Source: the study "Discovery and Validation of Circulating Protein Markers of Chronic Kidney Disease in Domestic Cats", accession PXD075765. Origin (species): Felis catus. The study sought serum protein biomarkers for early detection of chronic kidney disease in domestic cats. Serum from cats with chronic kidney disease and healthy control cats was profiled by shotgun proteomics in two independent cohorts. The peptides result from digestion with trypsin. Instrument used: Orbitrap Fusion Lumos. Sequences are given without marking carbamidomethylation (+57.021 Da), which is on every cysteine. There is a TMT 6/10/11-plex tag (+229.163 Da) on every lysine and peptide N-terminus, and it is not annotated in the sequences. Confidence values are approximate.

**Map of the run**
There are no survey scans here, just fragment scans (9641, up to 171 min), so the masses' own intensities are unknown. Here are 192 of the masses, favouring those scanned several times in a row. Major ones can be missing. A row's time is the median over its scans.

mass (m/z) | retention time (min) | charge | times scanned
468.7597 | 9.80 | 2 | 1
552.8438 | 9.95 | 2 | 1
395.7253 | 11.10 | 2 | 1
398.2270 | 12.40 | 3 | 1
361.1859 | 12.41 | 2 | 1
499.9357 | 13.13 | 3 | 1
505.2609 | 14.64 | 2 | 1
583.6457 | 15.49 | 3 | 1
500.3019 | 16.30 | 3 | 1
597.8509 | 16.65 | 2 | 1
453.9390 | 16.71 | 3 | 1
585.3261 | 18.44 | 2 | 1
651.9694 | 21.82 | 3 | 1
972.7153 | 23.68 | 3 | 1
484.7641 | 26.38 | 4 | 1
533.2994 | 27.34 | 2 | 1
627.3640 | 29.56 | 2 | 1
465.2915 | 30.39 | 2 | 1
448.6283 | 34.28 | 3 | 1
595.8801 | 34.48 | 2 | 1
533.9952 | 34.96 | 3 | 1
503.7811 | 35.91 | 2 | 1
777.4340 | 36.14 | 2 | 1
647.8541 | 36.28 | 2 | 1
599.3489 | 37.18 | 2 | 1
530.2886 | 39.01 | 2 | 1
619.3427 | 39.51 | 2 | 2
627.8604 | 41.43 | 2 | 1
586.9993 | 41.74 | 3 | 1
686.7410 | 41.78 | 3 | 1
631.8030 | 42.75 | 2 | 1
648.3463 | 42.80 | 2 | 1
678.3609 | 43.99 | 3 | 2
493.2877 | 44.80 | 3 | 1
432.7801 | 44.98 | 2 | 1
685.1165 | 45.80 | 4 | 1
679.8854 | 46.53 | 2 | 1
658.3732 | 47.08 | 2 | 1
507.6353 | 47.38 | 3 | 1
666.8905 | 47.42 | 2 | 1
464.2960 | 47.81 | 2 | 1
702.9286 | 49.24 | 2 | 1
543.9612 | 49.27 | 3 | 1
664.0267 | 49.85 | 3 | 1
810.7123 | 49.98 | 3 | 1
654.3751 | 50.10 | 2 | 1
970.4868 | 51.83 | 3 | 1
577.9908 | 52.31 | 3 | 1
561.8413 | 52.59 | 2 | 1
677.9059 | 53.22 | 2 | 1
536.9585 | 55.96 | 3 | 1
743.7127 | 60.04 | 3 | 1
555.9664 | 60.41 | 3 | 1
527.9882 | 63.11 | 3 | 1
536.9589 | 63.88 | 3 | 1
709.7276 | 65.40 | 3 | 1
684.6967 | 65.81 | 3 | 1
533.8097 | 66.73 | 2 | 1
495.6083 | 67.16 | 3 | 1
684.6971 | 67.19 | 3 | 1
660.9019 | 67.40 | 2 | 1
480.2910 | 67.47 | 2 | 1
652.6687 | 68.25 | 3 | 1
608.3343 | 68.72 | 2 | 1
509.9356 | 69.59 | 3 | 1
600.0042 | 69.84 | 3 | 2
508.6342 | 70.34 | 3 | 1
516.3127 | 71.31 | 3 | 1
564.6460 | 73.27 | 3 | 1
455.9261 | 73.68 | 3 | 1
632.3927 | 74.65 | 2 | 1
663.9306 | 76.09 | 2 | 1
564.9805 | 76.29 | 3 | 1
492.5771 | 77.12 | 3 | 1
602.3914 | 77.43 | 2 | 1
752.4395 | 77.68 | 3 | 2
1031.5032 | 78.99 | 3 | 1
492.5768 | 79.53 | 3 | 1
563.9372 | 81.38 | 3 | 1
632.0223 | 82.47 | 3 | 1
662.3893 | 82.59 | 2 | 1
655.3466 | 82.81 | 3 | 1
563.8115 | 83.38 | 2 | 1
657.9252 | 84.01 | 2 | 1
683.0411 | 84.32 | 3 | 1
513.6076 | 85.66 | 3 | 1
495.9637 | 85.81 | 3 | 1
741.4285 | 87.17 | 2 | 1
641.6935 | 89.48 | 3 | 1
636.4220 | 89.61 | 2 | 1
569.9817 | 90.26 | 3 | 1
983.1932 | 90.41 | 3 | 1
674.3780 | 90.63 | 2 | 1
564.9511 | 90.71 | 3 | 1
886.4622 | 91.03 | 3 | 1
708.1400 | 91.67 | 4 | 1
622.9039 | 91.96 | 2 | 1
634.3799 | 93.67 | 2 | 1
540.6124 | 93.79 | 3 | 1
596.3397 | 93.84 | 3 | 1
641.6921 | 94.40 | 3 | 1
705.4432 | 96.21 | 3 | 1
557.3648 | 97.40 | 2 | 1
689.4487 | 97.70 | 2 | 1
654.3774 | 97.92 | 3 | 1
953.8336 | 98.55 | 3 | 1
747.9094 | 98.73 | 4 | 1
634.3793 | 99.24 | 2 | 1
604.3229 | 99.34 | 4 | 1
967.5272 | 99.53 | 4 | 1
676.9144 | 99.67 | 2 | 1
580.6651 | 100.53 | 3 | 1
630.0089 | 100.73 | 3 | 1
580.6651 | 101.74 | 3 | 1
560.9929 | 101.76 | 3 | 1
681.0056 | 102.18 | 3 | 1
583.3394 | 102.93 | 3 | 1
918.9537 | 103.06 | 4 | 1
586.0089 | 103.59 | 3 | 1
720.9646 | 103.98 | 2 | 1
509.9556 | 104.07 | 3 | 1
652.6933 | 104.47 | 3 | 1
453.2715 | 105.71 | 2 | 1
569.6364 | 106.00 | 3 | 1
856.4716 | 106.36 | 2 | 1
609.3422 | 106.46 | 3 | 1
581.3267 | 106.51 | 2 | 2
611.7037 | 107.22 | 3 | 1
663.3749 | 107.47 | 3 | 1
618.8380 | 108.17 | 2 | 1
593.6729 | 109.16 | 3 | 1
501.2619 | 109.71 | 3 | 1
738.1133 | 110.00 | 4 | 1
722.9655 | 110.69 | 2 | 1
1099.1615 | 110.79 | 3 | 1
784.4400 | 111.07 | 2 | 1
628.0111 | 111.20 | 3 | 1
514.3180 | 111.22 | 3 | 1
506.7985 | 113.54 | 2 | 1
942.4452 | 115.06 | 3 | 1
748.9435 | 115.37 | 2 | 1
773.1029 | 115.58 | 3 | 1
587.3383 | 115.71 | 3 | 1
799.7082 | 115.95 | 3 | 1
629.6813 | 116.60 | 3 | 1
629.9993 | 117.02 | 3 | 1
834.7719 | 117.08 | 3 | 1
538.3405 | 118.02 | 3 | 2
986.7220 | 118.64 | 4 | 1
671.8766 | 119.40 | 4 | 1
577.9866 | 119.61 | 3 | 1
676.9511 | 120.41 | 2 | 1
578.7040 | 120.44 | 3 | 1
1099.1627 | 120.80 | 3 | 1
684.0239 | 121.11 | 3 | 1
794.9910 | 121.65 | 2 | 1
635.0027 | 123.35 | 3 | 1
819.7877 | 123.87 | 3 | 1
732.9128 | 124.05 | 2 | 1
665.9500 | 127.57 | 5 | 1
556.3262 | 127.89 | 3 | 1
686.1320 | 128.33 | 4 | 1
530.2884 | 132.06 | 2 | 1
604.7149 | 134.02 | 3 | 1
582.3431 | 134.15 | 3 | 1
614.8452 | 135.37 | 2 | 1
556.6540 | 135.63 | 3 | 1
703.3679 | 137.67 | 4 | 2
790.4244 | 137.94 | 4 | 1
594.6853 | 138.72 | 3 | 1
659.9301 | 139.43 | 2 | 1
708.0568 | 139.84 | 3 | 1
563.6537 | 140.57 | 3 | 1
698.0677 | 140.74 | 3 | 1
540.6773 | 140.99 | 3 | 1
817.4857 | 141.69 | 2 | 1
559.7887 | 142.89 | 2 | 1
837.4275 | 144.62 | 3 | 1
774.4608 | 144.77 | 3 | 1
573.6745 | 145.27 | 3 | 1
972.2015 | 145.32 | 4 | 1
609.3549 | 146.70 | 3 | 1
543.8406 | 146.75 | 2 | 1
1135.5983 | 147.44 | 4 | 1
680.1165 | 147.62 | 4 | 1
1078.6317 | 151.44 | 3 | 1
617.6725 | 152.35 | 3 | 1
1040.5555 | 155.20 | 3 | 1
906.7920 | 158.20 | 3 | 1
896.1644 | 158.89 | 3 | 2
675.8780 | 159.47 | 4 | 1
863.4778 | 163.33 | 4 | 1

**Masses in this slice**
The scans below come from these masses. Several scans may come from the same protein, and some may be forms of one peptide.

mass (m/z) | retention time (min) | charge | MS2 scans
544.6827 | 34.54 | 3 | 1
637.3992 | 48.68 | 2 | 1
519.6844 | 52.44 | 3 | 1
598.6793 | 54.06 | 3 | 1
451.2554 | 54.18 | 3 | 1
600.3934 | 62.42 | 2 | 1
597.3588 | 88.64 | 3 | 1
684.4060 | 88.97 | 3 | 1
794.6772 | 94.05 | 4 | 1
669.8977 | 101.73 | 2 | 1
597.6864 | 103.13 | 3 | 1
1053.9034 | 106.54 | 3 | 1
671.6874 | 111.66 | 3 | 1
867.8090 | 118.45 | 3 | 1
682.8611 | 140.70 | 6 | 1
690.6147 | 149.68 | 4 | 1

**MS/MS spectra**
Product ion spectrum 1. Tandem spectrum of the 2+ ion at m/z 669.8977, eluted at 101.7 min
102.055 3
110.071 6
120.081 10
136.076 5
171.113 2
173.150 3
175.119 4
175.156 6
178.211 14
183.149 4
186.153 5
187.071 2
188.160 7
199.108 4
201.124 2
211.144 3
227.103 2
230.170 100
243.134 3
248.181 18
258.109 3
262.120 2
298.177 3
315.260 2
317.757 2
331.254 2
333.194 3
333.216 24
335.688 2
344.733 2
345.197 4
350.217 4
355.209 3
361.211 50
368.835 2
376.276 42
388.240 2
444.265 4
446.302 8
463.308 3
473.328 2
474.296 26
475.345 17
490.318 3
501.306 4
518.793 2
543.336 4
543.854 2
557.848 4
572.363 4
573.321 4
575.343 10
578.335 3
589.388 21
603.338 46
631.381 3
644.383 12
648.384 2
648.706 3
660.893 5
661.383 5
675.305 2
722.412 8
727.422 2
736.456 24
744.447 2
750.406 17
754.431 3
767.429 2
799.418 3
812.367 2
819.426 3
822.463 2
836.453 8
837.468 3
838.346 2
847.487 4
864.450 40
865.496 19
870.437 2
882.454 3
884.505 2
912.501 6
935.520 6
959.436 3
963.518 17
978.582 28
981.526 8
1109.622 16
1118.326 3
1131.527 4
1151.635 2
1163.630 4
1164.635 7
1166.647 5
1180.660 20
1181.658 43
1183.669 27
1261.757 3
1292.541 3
Labelled peaks: 230.170 [tag ion], 361.211 [b1], 603.338 [b3], 376.276 [y1], 864.450 [b5], 978.582 [y6], 474.296 [b2], 333.216 [a1], 736.456 [y4], 589.388 [y3], 865.496 [y5], 475.345 [y2], 963.518 [b6], 750.406 [b4], 575.343 [a3], 120.081 [imm(F)], 836.453 [a5], 722.412 [a4], 446.302 [a2], 935.520 [a6], 661.383 [p-NH3^2], 660.893 [p-H2O^2], 847.487 [y5-H2O], 572.363 [y3-NH3], 102.055 [imm(E)], 243.134 [LE internal], 262.120 [FN internal]
Suggested sequence: MLEFNVK
ID confidence: 99%

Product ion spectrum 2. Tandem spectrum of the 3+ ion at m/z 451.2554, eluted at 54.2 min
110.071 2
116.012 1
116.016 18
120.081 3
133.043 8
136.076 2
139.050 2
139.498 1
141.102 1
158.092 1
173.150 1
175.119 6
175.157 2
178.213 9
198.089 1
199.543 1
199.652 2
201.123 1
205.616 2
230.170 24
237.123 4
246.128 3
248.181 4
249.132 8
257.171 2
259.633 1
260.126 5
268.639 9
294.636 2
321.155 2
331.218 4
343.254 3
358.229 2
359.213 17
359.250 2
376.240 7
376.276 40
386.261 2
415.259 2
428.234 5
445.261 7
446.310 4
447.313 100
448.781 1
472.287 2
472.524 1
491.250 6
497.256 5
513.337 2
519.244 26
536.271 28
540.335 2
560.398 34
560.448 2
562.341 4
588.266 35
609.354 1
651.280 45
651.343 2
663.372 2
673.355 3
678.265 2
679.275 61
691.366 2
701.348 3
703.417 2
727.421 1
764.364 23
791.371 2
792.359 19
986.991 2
Labelled peaks: 447.313 [y2], 679.275 [b3], 651.280 [a3], 376.276 [y1], 560.398 [y3], 519.244 [b2], 230.170 [tag ion], 764.364 [a4], 792.359 [b4], 359.213 [b1], 133.043 [imm(C(cam))], 491.250 [a2], 331.218 [a1], 359.250 [y1-NH3]
Suggested sequence: ECCLIAK
ID confidence: 90%

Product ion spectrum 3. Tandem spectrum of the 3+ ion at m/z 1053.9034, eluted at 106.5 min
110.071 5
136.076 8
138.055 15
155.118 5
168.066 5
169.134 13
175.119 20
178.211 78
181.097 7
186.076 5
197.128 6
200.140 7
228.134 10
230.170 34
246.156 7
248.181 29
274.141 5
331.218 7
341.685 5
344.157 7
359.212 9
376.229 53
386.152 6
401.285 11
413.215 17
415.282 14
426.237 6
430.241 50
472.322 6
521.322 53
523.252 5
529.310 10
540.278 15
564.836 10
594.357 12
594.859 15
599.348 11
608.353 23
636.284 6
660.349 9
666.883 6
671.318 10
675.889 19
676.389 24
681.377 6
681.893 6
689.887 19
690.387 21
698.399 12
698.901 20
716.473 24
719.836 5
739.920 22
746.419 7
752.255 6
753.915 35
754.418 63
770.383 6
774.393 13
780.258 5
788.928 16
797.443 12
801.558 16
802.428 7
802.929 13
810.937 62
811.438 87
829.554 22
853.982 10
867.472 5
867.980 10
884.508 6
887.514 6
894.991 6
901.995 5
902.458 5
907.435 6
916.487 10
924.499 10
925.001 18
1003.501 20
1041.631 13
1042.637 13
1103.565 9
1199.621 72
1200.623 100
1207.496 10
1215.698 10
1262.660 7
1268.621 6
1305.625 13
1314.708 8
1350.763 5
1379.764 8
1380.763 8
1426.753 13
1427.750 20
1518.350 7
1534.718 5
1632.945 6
Labelled peaks: 1200.623 [y11 13C], 811.438 [b10^2 13C], 1199.621 [y11], 754.418 [b9^2 13C], 810.937 [b10^2], 521.322 [b5^2], 430.241 [y4], 753.915 [b9^2], 230.170 [tag ion], 716.473 [b2], 608.353 [b7^2], 829.554 [b3], 690.387 [b8^2 13C], 175.119 [y1], 1003.501 [y9], 1427.750 [y13 13C], 689.887 [b8^2], 925.001 [b12^2 13C], 413.215 [y4-NH3], 801.558 [a3], 540.278 [PVTQN internal], 415.282 [b3^2], 1426.753 [y13], 1042.637 [b5 13C], 774.393 [y7], 802.929 [b10-NH3^2 13C], 1041.631 [b5], 599.348 [b7-H2O^2], 671.318 [PVTQNM internal], 924.499 [b12^2], 529.310 [y5], 564.836 [b6^2], 867.980 [b11^2 13C], 1215.698 [b7], 359.212 [b1], 660.349 [y6], 136.076 [imm(Y)], 802.428 [b10-NH3^2], 344.157 [TQN internal], 331.218 [a1], 246.156 [y2], 426.237 [PVTQ internal], 681.377 [b8-NH3^2], 867.472 [b11^2], 902.458 [y8]
Suggested sequence: EKLPDSSYQNINIPVTQNMVPSAR
ID confidence: 99%

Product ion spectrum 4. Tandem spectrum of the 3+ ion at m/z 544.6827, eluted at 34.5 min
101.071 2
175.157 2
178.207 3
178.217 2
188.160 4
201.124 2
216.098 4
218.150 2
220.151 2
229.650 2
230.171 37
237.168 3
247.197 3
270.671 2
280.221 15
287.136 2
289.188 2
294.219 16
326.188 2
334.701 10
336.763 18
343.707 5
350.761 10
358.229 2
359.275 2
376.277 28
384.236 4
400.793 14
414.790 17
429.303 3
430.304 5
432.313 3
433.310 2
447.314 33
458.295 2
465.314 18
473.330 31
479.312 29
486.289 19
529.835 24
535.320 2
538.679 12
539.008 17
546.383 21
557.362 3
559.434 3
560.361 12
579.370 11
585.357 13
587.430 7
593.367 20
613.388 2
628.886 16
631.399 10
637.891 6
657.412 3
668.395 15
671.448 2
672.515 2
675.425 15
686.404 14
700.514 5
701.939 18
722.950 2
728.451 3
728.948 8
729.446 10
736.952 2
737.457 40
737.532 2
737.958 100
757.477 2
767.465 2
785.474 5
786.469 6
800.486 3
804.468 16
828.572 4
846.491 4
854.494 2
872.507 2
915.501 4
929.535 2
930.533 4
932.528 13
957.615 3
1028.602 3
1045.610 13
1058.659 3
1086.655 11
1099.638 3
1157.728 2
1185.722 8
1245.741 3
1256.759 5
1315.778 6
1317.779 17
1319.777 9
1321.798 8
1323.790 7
Labelled peaks: 230.171 [tag ion], 447.314 [y2], 479.312 [b4^2], 376.277 [y1], 546.383 [y3], 593.367 [b6^2], 414.790 [b3^2], 539.008 [p-NH3^3], 804.468 [y5], 294.219 [b1^2], 628.886 [b7^2], 675.425 [y4], 932.528 [y6], 1045.610 [y7], 538.679 [p-H2O^3], 1086.655 [b5], 350.761 [b2^2], 1185.722 [b6], 587.430 [b1], 1256.759 [b7], 700.514 [b2], 915.501 [y6-NH3], 828.572 [b3], 1058.659 [a5], 657.412 [y4-H2O], 957.615 [b4], 559.434 [a1], 429.303 [y2-H2O], 1157.728 [a6], 535.320 [b5-NH3^2], 101.071 [imm(Q)], 672.515 [a2]
Suggested sequence: KIQEEVAK
ID confidence: 99%

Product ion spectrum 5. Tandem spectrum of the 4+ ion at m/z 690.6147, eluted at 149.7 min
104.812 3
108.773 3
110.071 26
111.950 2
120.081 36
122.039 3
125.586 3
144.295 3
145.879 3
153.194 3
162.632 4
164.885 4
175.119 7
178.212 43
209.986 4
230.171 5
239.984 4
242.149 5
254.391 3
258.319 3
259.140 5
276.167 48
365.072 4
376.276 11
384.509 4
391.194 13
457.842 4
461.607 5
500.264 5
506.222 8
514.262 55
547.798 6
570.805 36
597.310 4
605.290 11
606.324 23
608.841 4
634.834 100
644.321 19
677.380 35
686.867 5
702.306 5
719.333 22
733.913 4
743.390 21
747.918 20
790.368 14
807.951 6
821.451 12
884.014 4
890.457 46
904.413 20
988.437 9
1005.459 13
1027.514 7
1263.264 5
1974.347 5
Labelled peaks: 634.834 [b10^2], 514.262 [b7^2], 276.167 [y2], 890.457 [b6], 570.805 [b8^2], 120.081 [imm(F)], 110.071 [imm(H)], 606.324 [b9^2], 719.333 [y6], 743.390 [b5], 904.413 [y8], 747.918 [b12^2], 644.321 [b4], 790.368 [y7], 1005.459 [y9], 391.194 [y3], 821.451 [b13^2], 605.290 [y5], 988.437 [y9-NH3], 506.222 [y4], 1027.514 [b7], 175.119 [y1], 259.140 [y2-NH3], 702.306 [y6-NH3], 230.171 [tag ion], 242.149 [LAG internal]
Suggested sequence: NNADVFHLAGLLFLTNANVDDTR
ID confidence: 99%

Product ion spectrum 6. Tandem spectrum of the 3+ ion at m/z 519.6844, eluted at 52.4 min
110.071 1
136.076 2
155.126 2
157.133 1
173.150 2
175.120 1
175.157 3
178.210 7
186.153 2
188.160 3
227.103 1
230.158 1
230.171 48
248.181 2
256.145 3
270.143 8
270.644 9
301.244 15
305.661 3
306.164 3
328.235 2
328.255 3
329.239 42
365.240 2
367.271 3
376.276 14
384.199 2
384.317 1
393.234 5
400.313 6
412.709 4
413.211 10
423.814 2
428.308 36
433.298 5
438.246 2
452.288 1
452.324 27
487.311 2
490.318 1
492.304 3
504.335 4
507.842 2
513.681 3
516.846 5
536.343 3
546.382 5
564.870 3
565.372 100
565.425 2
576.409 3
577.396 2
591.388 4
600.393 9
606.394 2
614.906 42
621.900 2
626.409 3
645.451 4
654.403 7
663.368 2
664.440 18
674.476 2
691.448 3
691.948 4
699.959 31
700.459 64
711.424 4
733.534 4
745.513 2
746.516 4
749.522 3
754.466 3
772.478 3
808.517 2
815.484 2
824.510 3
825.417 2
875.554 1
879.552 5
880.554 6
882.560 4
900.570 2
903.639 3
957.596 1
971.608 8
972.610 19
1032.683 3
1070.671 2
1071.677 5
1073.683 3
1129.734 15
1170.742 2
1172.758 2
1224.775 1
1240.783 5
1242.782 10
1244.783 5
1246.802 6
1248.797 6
Labelled peaks: 565.372 [y6^2], 230.171 [tag ion], 329.239 [b1], 614.906 [y7^2], 428.308 [b2], 452.324 [y4^2], 301.244 [a1], 1129.734 [y6], 376.276 [y1], 654.403 [b4], 400.313 [a2], 516.846 [y5^2], 591.388 [b7^2], 711.424 [b5], 733.534 [y2], 1032.683 [y5], 903.639 [y4], 754.466 [PEGIK internal], 367.271 [y2^2], 513.681 [p-H2O^3], 626.409 [a4], 824.510 [b6], 507.842 [y5-H2O^2], 423.814 [y3^2], 606.394 [y7-NH3^2], 227.103 [PE internal]
Suggested sequence: VVPEGIKK
ID confidence: 99%

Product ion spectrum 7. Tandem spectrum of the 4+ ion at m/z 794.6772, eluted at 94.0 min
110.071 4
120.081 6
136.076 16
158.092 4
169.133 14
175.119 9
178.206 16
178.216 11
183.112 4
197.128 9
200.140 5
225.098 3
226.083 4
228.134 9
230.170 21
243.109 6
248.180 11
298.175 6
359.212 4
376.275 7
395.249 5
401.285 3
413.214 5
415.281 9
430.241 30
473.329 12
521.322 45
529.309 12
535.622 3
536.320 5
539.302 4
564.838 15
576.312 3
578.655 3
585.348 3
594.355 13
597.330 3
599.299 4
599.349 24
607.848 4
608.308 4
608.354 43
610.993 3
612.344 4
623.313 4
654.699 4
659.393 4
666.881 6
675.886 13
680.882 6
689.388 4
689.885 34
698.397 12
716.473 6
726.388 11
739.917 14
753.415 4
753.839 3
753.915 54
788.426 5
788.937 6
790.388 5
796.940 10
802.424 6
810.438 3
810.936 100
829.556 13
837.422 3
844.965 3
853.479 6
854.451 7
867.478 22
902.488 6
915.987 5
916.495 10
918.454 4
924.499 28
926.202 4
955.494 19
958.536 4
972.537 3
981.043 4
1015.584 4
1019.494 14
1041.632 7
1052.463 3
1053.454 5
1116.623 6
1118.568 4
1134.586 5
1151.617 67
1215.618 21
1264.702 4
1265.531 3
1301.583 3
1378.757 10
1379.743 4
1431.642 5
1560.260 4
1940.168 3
Relative to scan 3, the neutral mass is about 15.99 Da heavier. The peaks in common include scan 3's b8^2, b9^2, b10^2, b11^2, b12^2, y1, y4 and y5. Shifted by that mass: that scan's y7 to 790.388, y8 to 918.454, y9 to 1019.494, y11 to 1215.618.
Labelled peaks: 810.936 [b10^2], 1151.617 [y11-CH4SO], 753.915 [b9^2], 521.322 [b5^2], 608.354 [b7^2], 689.885 [b8^2], 430.241 [y4], 924.499 [b12^2], 599.349 [b7-H2O^2], 867.478 [b11^2], 1215.618 [y11], 230.170 [tag ion], 955.494 [y9-CH4SO], 136.076 [imm(Y)], 564.838 [b6^2], 169.133 [PV-CO internal], 1019.494 [y9], 829.556 [b3], 529.309 [y5], 726.388 [y7-CH4SO], 1378.757 [b8], 916.495 [b12-NH3^2 13C], 228.134 [NI internal], 175.119 [y1], 415.281 [b3^2], 197.128 [PV internal], 854.451 [y8-CH4SO], 1041.632 [b5], 802.424 [b10-NH3^2], 680.882 [b8-H2O^2], 243.109 [QN internal], 716.473 [b2], 298.175 [PVT internal], 413.214 [y4-NH3], 915.987 [b12-NH3^2], 200.140 [NI-CO internal], 790.388 [y7], 981.043 [b13^2], 1118.568 [y10], 608.308 [y11^2], 359.212 [b1], 1264.702 [y12-CH4SO], 158.092 [y1-NH3], 612.344 [y6-CH4SO], 918.454 [y8], 576.312 [y11-CH4SO^2], 972.537 [b13-NH3^2]
Suggested sequence: EKLPDSSYQNINIPVTQNM[Oxidation]VPSAR
ID confidence: 99%

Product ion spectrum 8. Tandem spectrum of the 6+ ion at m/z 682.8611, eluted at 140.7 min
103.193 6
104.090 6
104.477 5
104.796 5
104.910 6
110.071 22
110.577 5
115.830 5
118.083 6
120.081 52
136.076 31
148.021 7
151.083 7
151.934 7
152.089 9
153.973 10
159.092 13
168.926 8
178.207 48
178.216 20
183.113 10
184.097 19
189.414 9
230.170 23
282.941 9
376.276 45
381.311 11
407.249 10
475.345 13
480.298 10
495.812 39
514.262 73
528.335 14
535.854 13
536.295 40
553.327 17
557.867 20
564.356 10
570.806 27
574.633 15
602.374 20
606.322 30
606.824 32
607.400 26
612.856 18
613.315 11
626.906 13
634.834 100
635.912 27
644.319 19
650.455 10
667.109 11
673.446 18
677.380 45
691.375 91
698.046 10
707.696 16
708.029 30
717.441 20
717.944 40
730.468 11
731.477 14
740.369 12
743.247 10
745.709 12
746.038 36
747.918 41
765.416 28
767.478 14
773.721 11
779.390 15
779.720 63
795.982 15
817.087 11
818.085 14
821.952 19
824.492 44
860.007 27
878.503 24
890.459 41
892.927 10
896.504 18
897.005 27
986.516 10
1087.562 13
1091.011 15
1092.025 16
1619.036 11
Labelled peaks: 634.834 [b10^2], 691.375 [b11^2], 514.262 [b7^2], 779.720 [y16^3], 120.081 [imm(F)], 376.276 [y1], 747.918 [b12^2], 890.459 [b6], 536.295 [y9^3], 495.812 [y4^2], 746.038 [y15^3], 606.824 [b9^2 13C], 606.322 [b9^2], 708.029 [y14^3 13C], 570.806 [b8^2], 230.170 [tag ion], 110.071 [imm(H)], 644.319 [b4], 553.327 [y5^2], 707.696 [y14^3], 574.633 [y10^3]
Suggested sequence: NNADVFHLAGLLFLTN[Deamidated]ANVDDTREDDKPCK isolated at M+1
ID confidence: 35%
Not ruled out: NNADVFHLAGLLFLTNAN[Deamidated]VDDTREDDKPCK isolated at M+1 (30%); NNADVFHLAGLLFLTNANVDDTREDDKPCK isolated at M+2 (25%)
A deamidated peptide is hard to tell from a heavier isotope of the unmodified one.

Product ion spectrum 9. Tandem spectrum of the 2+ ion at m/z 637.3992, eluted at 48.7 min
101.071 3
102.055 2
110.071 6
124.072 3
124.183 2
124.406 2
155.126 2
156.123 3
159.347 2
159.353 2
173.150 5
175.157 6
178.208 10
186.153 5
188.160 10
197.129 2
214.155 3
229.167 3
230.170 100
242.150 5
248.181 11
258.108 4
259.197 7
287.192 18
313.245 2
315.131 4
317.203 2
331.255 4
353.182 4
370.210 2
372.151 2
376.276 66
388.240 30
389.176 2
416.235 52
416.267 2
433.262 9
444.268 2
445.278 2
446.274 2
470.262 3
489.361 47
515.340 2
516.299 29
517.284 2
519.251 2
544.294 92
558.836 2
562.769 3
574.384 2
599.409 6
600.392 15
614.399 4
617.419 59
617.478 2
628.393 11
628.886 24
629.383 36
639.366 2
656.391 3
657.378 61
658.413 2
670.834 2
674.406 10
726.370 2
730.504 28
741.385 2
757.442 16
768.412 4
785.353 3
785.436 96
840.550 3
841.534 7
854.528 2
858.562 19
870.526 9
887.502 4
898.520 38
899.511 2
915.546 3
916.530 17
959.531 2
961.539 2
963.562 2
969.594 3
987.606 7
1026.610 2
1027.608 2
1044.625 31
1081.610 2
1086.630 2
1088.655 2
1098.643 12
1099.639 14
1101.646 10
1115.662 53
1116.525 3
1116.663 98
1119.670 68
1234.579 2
Labelled peaks: 230.170 [tag ion], 785.436 [b5], 544.294 [b3], 376.276 [y1], 657.378 [b4], 617.419 [y3], 416.235 [b2], 489.361 [y2], 898.520 [b6], 629.383 [a4], 388.240 [a2], 516.299 [a3], 730.504 [y4], 628.886 [p-NH3^2], 858.562 [y5], 287.192 [b1], 757.442 [a5], 600.392 [y3-NH3], 628.393 [p-H2O^2], 870.526 [a6], 987.606 [y6], 259.197 [a1], 841.534 [y5-NH3], 599.409 [y3-H2O], 242.150 [QI internal], 768.412 [b5-NH3], 258.108 [EQ internal], 969.594 [y6-H2O], 101.071 [imm(Q)], 214.155 [QI-CO internal], 639.366 [b4-H2O], 370.210 [QIQ internal], 102.055 [imm(E)]
Suggested sequence: GEQIQLK
ID confidence: 99%

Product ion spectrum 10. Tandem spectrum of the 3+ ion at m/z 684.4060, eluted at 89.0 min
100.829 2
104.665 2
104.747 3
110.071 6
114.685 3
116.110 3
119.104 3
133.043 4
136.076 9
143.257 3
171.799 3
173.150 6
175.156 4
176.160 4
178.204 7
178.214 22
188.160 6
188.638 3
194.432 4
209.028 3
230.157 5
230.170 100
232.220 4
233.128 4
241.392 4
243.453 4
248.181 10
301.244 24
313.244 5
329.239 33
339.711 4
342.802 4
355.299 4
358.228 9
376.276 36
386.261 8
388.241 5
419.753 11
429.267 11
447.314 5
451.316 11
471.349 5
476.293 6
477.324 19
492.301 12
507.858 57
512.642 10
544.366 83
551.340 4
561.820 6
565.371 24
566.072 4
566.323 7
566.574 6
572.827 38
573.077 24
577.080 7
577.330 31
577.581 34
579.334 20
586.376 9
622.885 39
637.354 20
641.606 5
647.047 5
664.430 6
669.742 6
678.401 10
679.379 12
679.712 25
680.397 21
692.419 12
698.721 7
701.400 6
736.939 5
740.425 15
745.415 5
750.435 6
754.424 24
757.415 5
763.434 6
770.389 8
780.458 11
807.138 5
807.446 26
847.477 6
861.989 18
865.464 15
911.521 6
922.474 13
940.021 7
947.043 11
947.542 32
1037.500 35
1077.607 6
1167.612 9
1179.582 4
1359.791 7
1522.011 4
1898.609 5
Labelled peaks: 230.170 [tag ion], 544.366 [y3], 507.858 [y5^2], 622.885 [y7^2], 376.276 [y1], 1037.500 [b7], 329.239 [b1], 807.446 [b5], 565.371 [y6^2], 301.244 [a1], 754.424 [b9^2], 680.397 [y8^2], 579.334 [b3], 861.989 [y11^2], 922.474 [b6], 692.419 [b4], 492.301 [b2], 780.458 [y10^2], 451.316 [y4^2], 678.401 [p-H2O^3], 136.076 [imm(Y)], 586.376 [DLK internal], 1359.791 [y8], 701.400 [DDLK internal], 736.939 [y9^2], 745.415 [b9-H2O^2], 447.314 [y2], 471.349 [LK internal], 551.340 [a3]
Suggested sequence: VYSLN[Deamidated]DDLKPAK
ID confidence: 99%

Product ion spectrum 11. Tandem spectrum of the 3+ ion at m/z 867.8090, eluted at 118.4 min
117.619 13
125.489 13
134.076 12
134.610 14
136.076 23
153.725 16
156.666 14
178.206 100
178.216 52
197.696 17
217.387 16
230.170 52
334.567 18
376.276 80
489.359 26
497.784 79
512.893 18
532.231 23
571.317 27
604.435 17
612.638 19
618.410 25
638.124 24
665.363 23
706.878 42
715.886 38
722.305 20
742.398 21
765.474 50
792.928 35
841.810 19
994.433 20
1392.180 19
Labelled peaks: 376.276 [y1], 497.784 [b4^2], 230.170 [tag ion], 765.474 [y4], 706.878 [b8-H2O^2], 715.886 [b8^2], 792.928 [b10-H2O^2], 571.317 [b5^2], 489.359 [y2], 618.410 [y3], 136.076 [imm(Y)], 665.363 [b7^2], 742.398 [b9-H2O^2]
Suggested sequence: YKEDFSTTATAYFEIK
ID confidence: 99%

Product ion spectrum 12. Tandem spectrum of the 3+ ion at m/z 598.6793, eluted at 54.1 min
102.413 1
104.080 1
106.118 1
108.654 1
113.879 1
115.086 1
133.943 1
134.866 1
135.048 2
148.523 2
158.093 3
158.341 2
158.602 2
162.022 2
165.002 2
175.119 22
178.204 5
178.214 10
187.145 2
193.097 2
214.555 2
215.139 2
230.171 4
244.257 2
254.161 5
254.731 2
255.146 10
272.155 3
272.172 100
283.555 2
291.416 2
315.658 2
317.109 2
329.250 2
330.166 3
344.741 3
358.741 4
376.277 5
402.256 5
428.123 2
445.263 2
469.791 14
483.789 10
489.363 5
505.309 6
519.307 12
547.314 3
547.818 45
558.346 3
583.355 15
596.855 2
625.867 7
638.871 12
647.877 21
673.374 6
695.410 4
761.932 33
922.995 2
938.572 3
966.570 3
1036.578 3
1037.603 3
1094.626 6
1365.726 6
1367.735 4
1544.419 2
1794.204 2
Labelled peaks: 272.172 [y2], 547.818 [b6^2], 761.932 [b10^2], 175.119 [y1], 647.877 [b8^2], 638.871 [b8-H2O^2], 519.307 [b5^2], 483.789 [b4^2], 255.146 [y2-NH3], 1094.626 [b6], 254.161 [y2-H2O], 402.256 [b3^2], 230.171 [tag ion], 358.741 [b2^2], 695.410 [b9-H2O^2], 330.166 [TLD internal], 938.572 [a4], 1037.603 [b5], 158.093 [y1-NH3], 966.570 [b4], 187.145 [TL-CO internal], 215.139 [TL internal]
Suggested sequence: KESYAGVTLDPR
ID confidence: 99%

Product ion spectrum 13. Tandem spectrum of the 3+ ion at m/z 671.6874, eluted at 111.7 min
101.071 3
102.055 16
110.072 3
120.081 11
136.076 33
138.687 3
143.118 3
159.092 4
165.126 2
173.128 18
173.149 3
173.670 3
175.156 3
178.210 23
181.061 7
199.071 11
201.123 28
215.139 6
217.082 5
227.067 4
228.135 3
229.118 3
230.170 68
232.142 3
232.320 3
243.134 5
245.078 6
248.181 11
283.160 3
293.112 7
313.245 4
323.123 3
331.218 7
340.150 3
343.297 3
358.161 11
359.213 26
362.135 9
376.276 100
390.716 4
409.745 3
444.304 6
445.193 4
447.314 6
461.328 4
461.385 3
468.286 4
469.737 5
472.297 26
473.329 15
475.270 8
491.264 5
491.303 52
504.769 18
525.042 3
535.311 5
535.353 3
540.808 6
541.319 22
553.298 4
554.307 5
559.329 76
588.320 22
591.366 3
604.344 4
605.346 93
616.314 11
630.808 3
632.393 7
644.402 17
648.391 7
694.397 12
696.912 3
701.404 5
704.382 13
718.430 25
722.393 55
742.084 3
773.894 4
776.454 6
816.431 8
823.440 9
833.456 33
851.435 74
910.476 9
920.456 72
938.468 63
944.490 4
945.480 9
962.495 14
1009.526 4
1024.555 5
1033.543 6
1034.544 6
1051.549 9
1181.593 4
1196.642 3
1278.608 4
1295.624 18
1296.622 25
Labelled peaks: 376.276 [y1], 605.346 [y3], 559.329 [b3], 851.435 [b5], 920.456 [b6-H2O], 230.170 [tag ion], 938.468 [b6], 722.393 [b4], 491.303 [y2], 833.456 [y5], 136.076 [imm(Y)], 201.123 [LS internal], 359.213 [b1], 472.297 [b2], 1296.622 [b9 13C], 718.430 [y4], 588.320 [y3-NH3], 541.319 [b3-H2O], 173.128 [LS-CO internal], 1295.624 [b9], 102.055 [imm(E)], 962.495 [y6], 704.382 [b4-H2O], 694.397 [a4], 199.071 [ES-H2O internal], 358.161 [LED internal], 910.476 [a6], 945.480 [y6-NH3], 1051.549 [b7], 823.440 [a5], 816.431 [y5-NH3], 293.112 [YE internal], 331.218 [a1], 245.078 [ED internal], 1034.544 [b7-H2O 13C], 1033.543 [b7-H2O], 215.139 [LE-CO internal], 444.304 [a2], 243.134 [LE internal], 217.082 [ES internal], 701.404 [y4-NH3], 944.490 [y6-H2O], 227.067 [ED-H2O internal], 445.193 [SLED internal], 229.118 [DL internal], 228.135 [LN internal], 340.150 [LED-H2O internal]
Suggested sequence: ELSYESLEDLNDK
ID confidence: 99%

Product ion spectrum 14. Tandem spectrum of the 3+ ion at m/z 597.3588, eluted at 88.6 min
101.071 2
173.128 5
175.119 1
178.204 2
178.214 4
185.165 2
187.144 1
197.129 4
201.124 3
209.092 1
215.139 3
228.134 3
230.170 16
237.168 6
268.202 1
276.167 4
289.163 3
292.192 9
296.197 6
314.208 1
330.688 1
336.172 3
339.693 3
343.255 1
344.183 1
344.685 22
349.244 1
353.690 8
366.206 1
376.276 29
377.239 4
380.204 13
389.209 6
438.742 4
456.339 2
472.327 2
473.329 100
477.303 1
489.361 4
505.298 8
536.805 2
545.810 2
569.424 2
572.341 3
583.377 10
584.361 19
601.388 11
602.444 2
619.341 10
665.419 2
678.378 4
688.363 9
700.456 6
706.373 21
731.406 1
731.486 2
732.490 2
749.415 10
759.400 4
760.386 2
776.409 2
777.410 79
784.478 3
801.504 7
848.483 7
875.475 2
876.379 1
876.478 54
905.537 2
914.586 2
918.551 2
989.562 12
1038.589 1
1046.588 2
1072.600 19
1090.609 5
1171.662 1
Labelled peaks: 473.329 [y2], 777.410 [b5], 876.478 [b6], 376.276 [y1], 706.373 [b4], 584.361 [y3-NH3], 1072.600 [b8-H2O], 230.170 [tag ion], 989.562 [b7], 601.388 [y3], 749.415 [a5], 619.341 [b3], 583.377 [y3-H2O], 688.363 [b4-H2O], 505.298 [b2], 801.504 [y5], 848.483 [a6], 296.197 [VLT-H2O internal], 237.168 [y2^2], 700.456 [y4], 173.128 [TV-CO internal], 1090.609 [b8], 197.129 [LT-H2O internal], 377.239 [b1], 759.400 [b5-H2O], 678.378 [a4], 215.139 [LT internal], 228.134 [VQ internal], 201.124 [TV internal], 784.478 [y5-NH3], 914.586 [y6], 760.386 [b5-NH3], 101.071 [imm(Q)], 349.244 [a1], 1171.662 [b9-H2O], 187.144 [LT-CO internal], 314.208 [VLT internal], 477.303 [a2]
Suggested sequence: FQNSAVLTVQPK
ID confidence: 99%

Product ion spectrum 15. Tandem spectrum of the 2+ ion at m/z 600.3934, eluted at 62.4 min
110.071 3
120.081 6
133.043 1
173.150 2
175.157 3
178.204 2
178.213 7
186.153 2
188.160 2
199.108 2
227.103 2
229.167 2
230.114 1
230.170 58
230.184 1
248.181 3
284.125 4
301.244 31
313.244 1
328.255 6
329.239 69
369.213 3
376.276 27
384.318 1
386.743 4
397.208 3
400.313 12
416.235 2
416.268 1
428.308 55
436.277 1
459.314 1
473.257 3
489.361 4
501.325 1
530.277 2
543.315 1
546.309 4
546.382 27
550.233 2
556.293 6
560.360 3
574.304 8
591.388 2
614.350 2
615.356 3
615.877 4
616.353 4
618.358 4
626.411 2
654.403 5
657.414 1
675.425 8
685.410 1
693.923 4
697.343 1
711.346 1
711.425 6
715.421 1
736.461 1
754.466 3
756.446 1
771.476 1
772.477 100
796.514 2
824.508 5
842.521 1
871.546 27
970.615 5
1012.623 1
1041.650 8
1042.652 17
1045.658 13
Compared with scan 6, the neutral mass is about 357.26 Da lighter. Recurring here: scan 6's b1, b2, b4, b5, b6 and y1. Moved by the same mass, divided by the ion's charge: that scan's y4 to 546.382 (y3 here), y5 to 675.425 (y4 here), y6 to 772.477 (y5 here), y6^2 to 386.743 (y5^2 here), y7^2 to 436.277 (y6^2 here).
Labelled peaks: 772.477 [y5], 329.239 [b1], 230.170 [tag ion], 428.308 [b2], 301.244 [a1], 871.546 [y6], 546.382 [y3], 376.276 [y1], 400.313 [a2], 675.425 [y4], 711.425 [b5], 654.403 [b4], 824.508 [b6], 386.743 [y5^2], 284.125 [PEG internal], 489.361 [y2], 754.466 [y5-H2O], 397.208 [PEGI internal], 796.514 [a6], 227.103 [PE internal], 199.108 [PE-CO internal], 591.388 [p-H2O^2], 626.411 [a4], 436.277 [y6^2], 657.414 [y4-H2O]
Suggested sequence: VVPEGIK
ID confidence: 99%

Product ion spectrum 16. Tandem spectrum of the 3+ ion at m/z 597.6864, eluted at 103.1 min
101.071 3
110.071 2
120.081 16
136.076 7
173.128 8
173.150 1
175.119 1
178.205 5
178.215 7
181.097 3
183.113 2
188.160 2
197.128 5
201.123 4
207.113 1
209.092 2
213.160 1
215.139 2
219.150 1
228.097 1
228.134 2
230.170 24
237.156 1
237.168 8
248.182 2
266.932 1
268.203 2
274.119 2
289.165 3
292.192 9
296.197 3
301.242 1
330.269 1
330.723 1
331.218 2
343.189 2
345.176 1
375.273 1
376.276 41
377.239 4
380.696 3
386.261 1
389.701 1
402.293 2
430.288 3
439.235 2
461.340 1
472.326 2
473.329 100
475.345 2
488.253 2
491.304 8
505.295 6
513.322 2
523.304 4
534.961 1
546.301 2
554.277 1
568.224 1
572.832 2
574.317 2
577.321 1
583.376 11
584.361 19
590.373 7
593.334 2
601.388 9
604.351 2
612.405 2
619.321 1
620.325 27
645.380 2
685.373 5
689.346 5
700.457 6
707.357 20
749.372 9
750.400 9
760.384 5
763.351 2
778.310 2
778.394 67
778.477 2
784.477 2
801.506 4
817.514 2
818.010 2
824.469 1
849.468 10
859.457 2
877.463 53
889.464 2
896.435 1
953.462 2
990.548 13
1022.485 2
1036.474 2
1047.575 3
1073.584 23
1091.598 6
Against scan 14, this peptide measures about 0.98 Da heavier. Shared peaks include that scan's b1, b2, y1, y2, y2^2, y3, y4 and y5. Shifted by that mass: scan 14's b3 to 620.325, b4 to 707.357, b5 to 778.394, b6 to 877.463, b7 to 990.548.
Labelled peaks: 473.329 [y2], 778.394 [b5], 877.463 [b6], 376.276 [y1], 620.325 [b3], 230.170 [tag ion], 1073.584 [b8-H2O], 707.357 [b4], 584.361 [y3-NH3], 120.081 [imm(F)], 990.548 [b7], 583.376 [y3-H2O], 849.468 [a6], 601.388 [y3], 750.400 [a5], 173.128 [TV-CO internal], 237.168 [y2^2], 505.295 [b2], 1091.598 [b8], 700.457 [y4], 689.346 [b4-H2O], 197.128 [LT-H2O internal], 760.384 [b5-H2O], 377.239 [b1], 801.506 [y5], 201.123 [TV internal], 101.071 [imm(Q)], 215.139 [LT internal], 228.134 [VQ internal], 859.457 [b6-H2O], 183.113 [TV-H2O internal], 784.477 [y5-NH3], 213.160 [VL internal]
Suggested sequence: FQN[Deamidated]SAVLTVQPK
ID confidence: 98%

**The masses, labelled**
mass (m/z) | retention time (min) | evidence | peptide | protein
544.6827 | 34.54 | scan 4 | KIQEEVAK | Complement C5 (A0ABI7X0N2)
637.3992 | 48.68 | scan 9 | GEQIQLK | Complement C5 (A0ABI7X0N2)
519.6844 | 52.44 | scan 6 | VVPEGIKK | Complement C5 (A0ABI7X0N2)
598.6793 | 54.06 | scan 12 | KESYAGVTLDPR | Complement C5 (A0ABI7X0N2)
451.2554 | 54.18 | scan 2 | ECCLIAK | Complement C5 (A0ABI7X0N2)
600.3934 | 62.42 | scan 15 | VVPEGIK | Complement C5 (A0ABI7X0N2)
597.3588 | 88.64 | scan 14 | FQNSAVLTVQPK | Complement C5 (A0ABI7X0N2)
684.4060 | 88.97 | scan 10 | VYSLN[Deamidated]DDLKPAK | Complement C5 (A0ABI7X0N2)
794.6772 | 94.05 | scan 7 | EKLPDSSYQNINIPVTQNM[Oxidation]VPSAR | Complement C5 (A0ABI7X0N2)
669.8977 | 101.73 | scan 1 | MLEFNVK | Complement C5 (A0ABI7X0N2)
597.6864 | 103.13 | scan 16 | FQN[Deamidated]SAVLTVQPK | Complement C5 (A0ABI7X0N2)
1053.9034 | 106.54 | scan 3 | EKLPDSSYQNINIPVTQNMVPSAR | Complement C5 (A0ABI7X0N2)
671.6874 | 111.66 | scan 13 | ELSYESLEDLNDK | Complement C5 (A0ABI7X0N2)
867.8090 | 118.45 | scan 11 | YKEDFSTTATAYFEIK | Complement C5 (A0ABI7X0N2)
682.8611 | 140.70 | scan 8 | NNADVFHLAGLLFLTN[Deamidated]ANVDDTREDDKPCK isolated at M+1 (uncertain) | Complement C5 (A0ABI7X0N2)
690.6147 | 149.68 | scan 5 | NNADVFHLAGLLFLTNANVDDTR | Complement C5 (A0ABI7X0N2)

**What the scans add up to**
- Scans 1, 2, 3, 4, 5, 6, 7, 8, 9, 10, 11, 12, 13, 14, 15 and 16: 14 peptides of Complement C5 (C5, A0ABI7X0N2). These scans cover residues 79-90, 145-156, 205-220, 309-321, 430-436, 516-539, 642-671, 683-690, 731-737, 837-843 and 930-948 of its 1680 residues.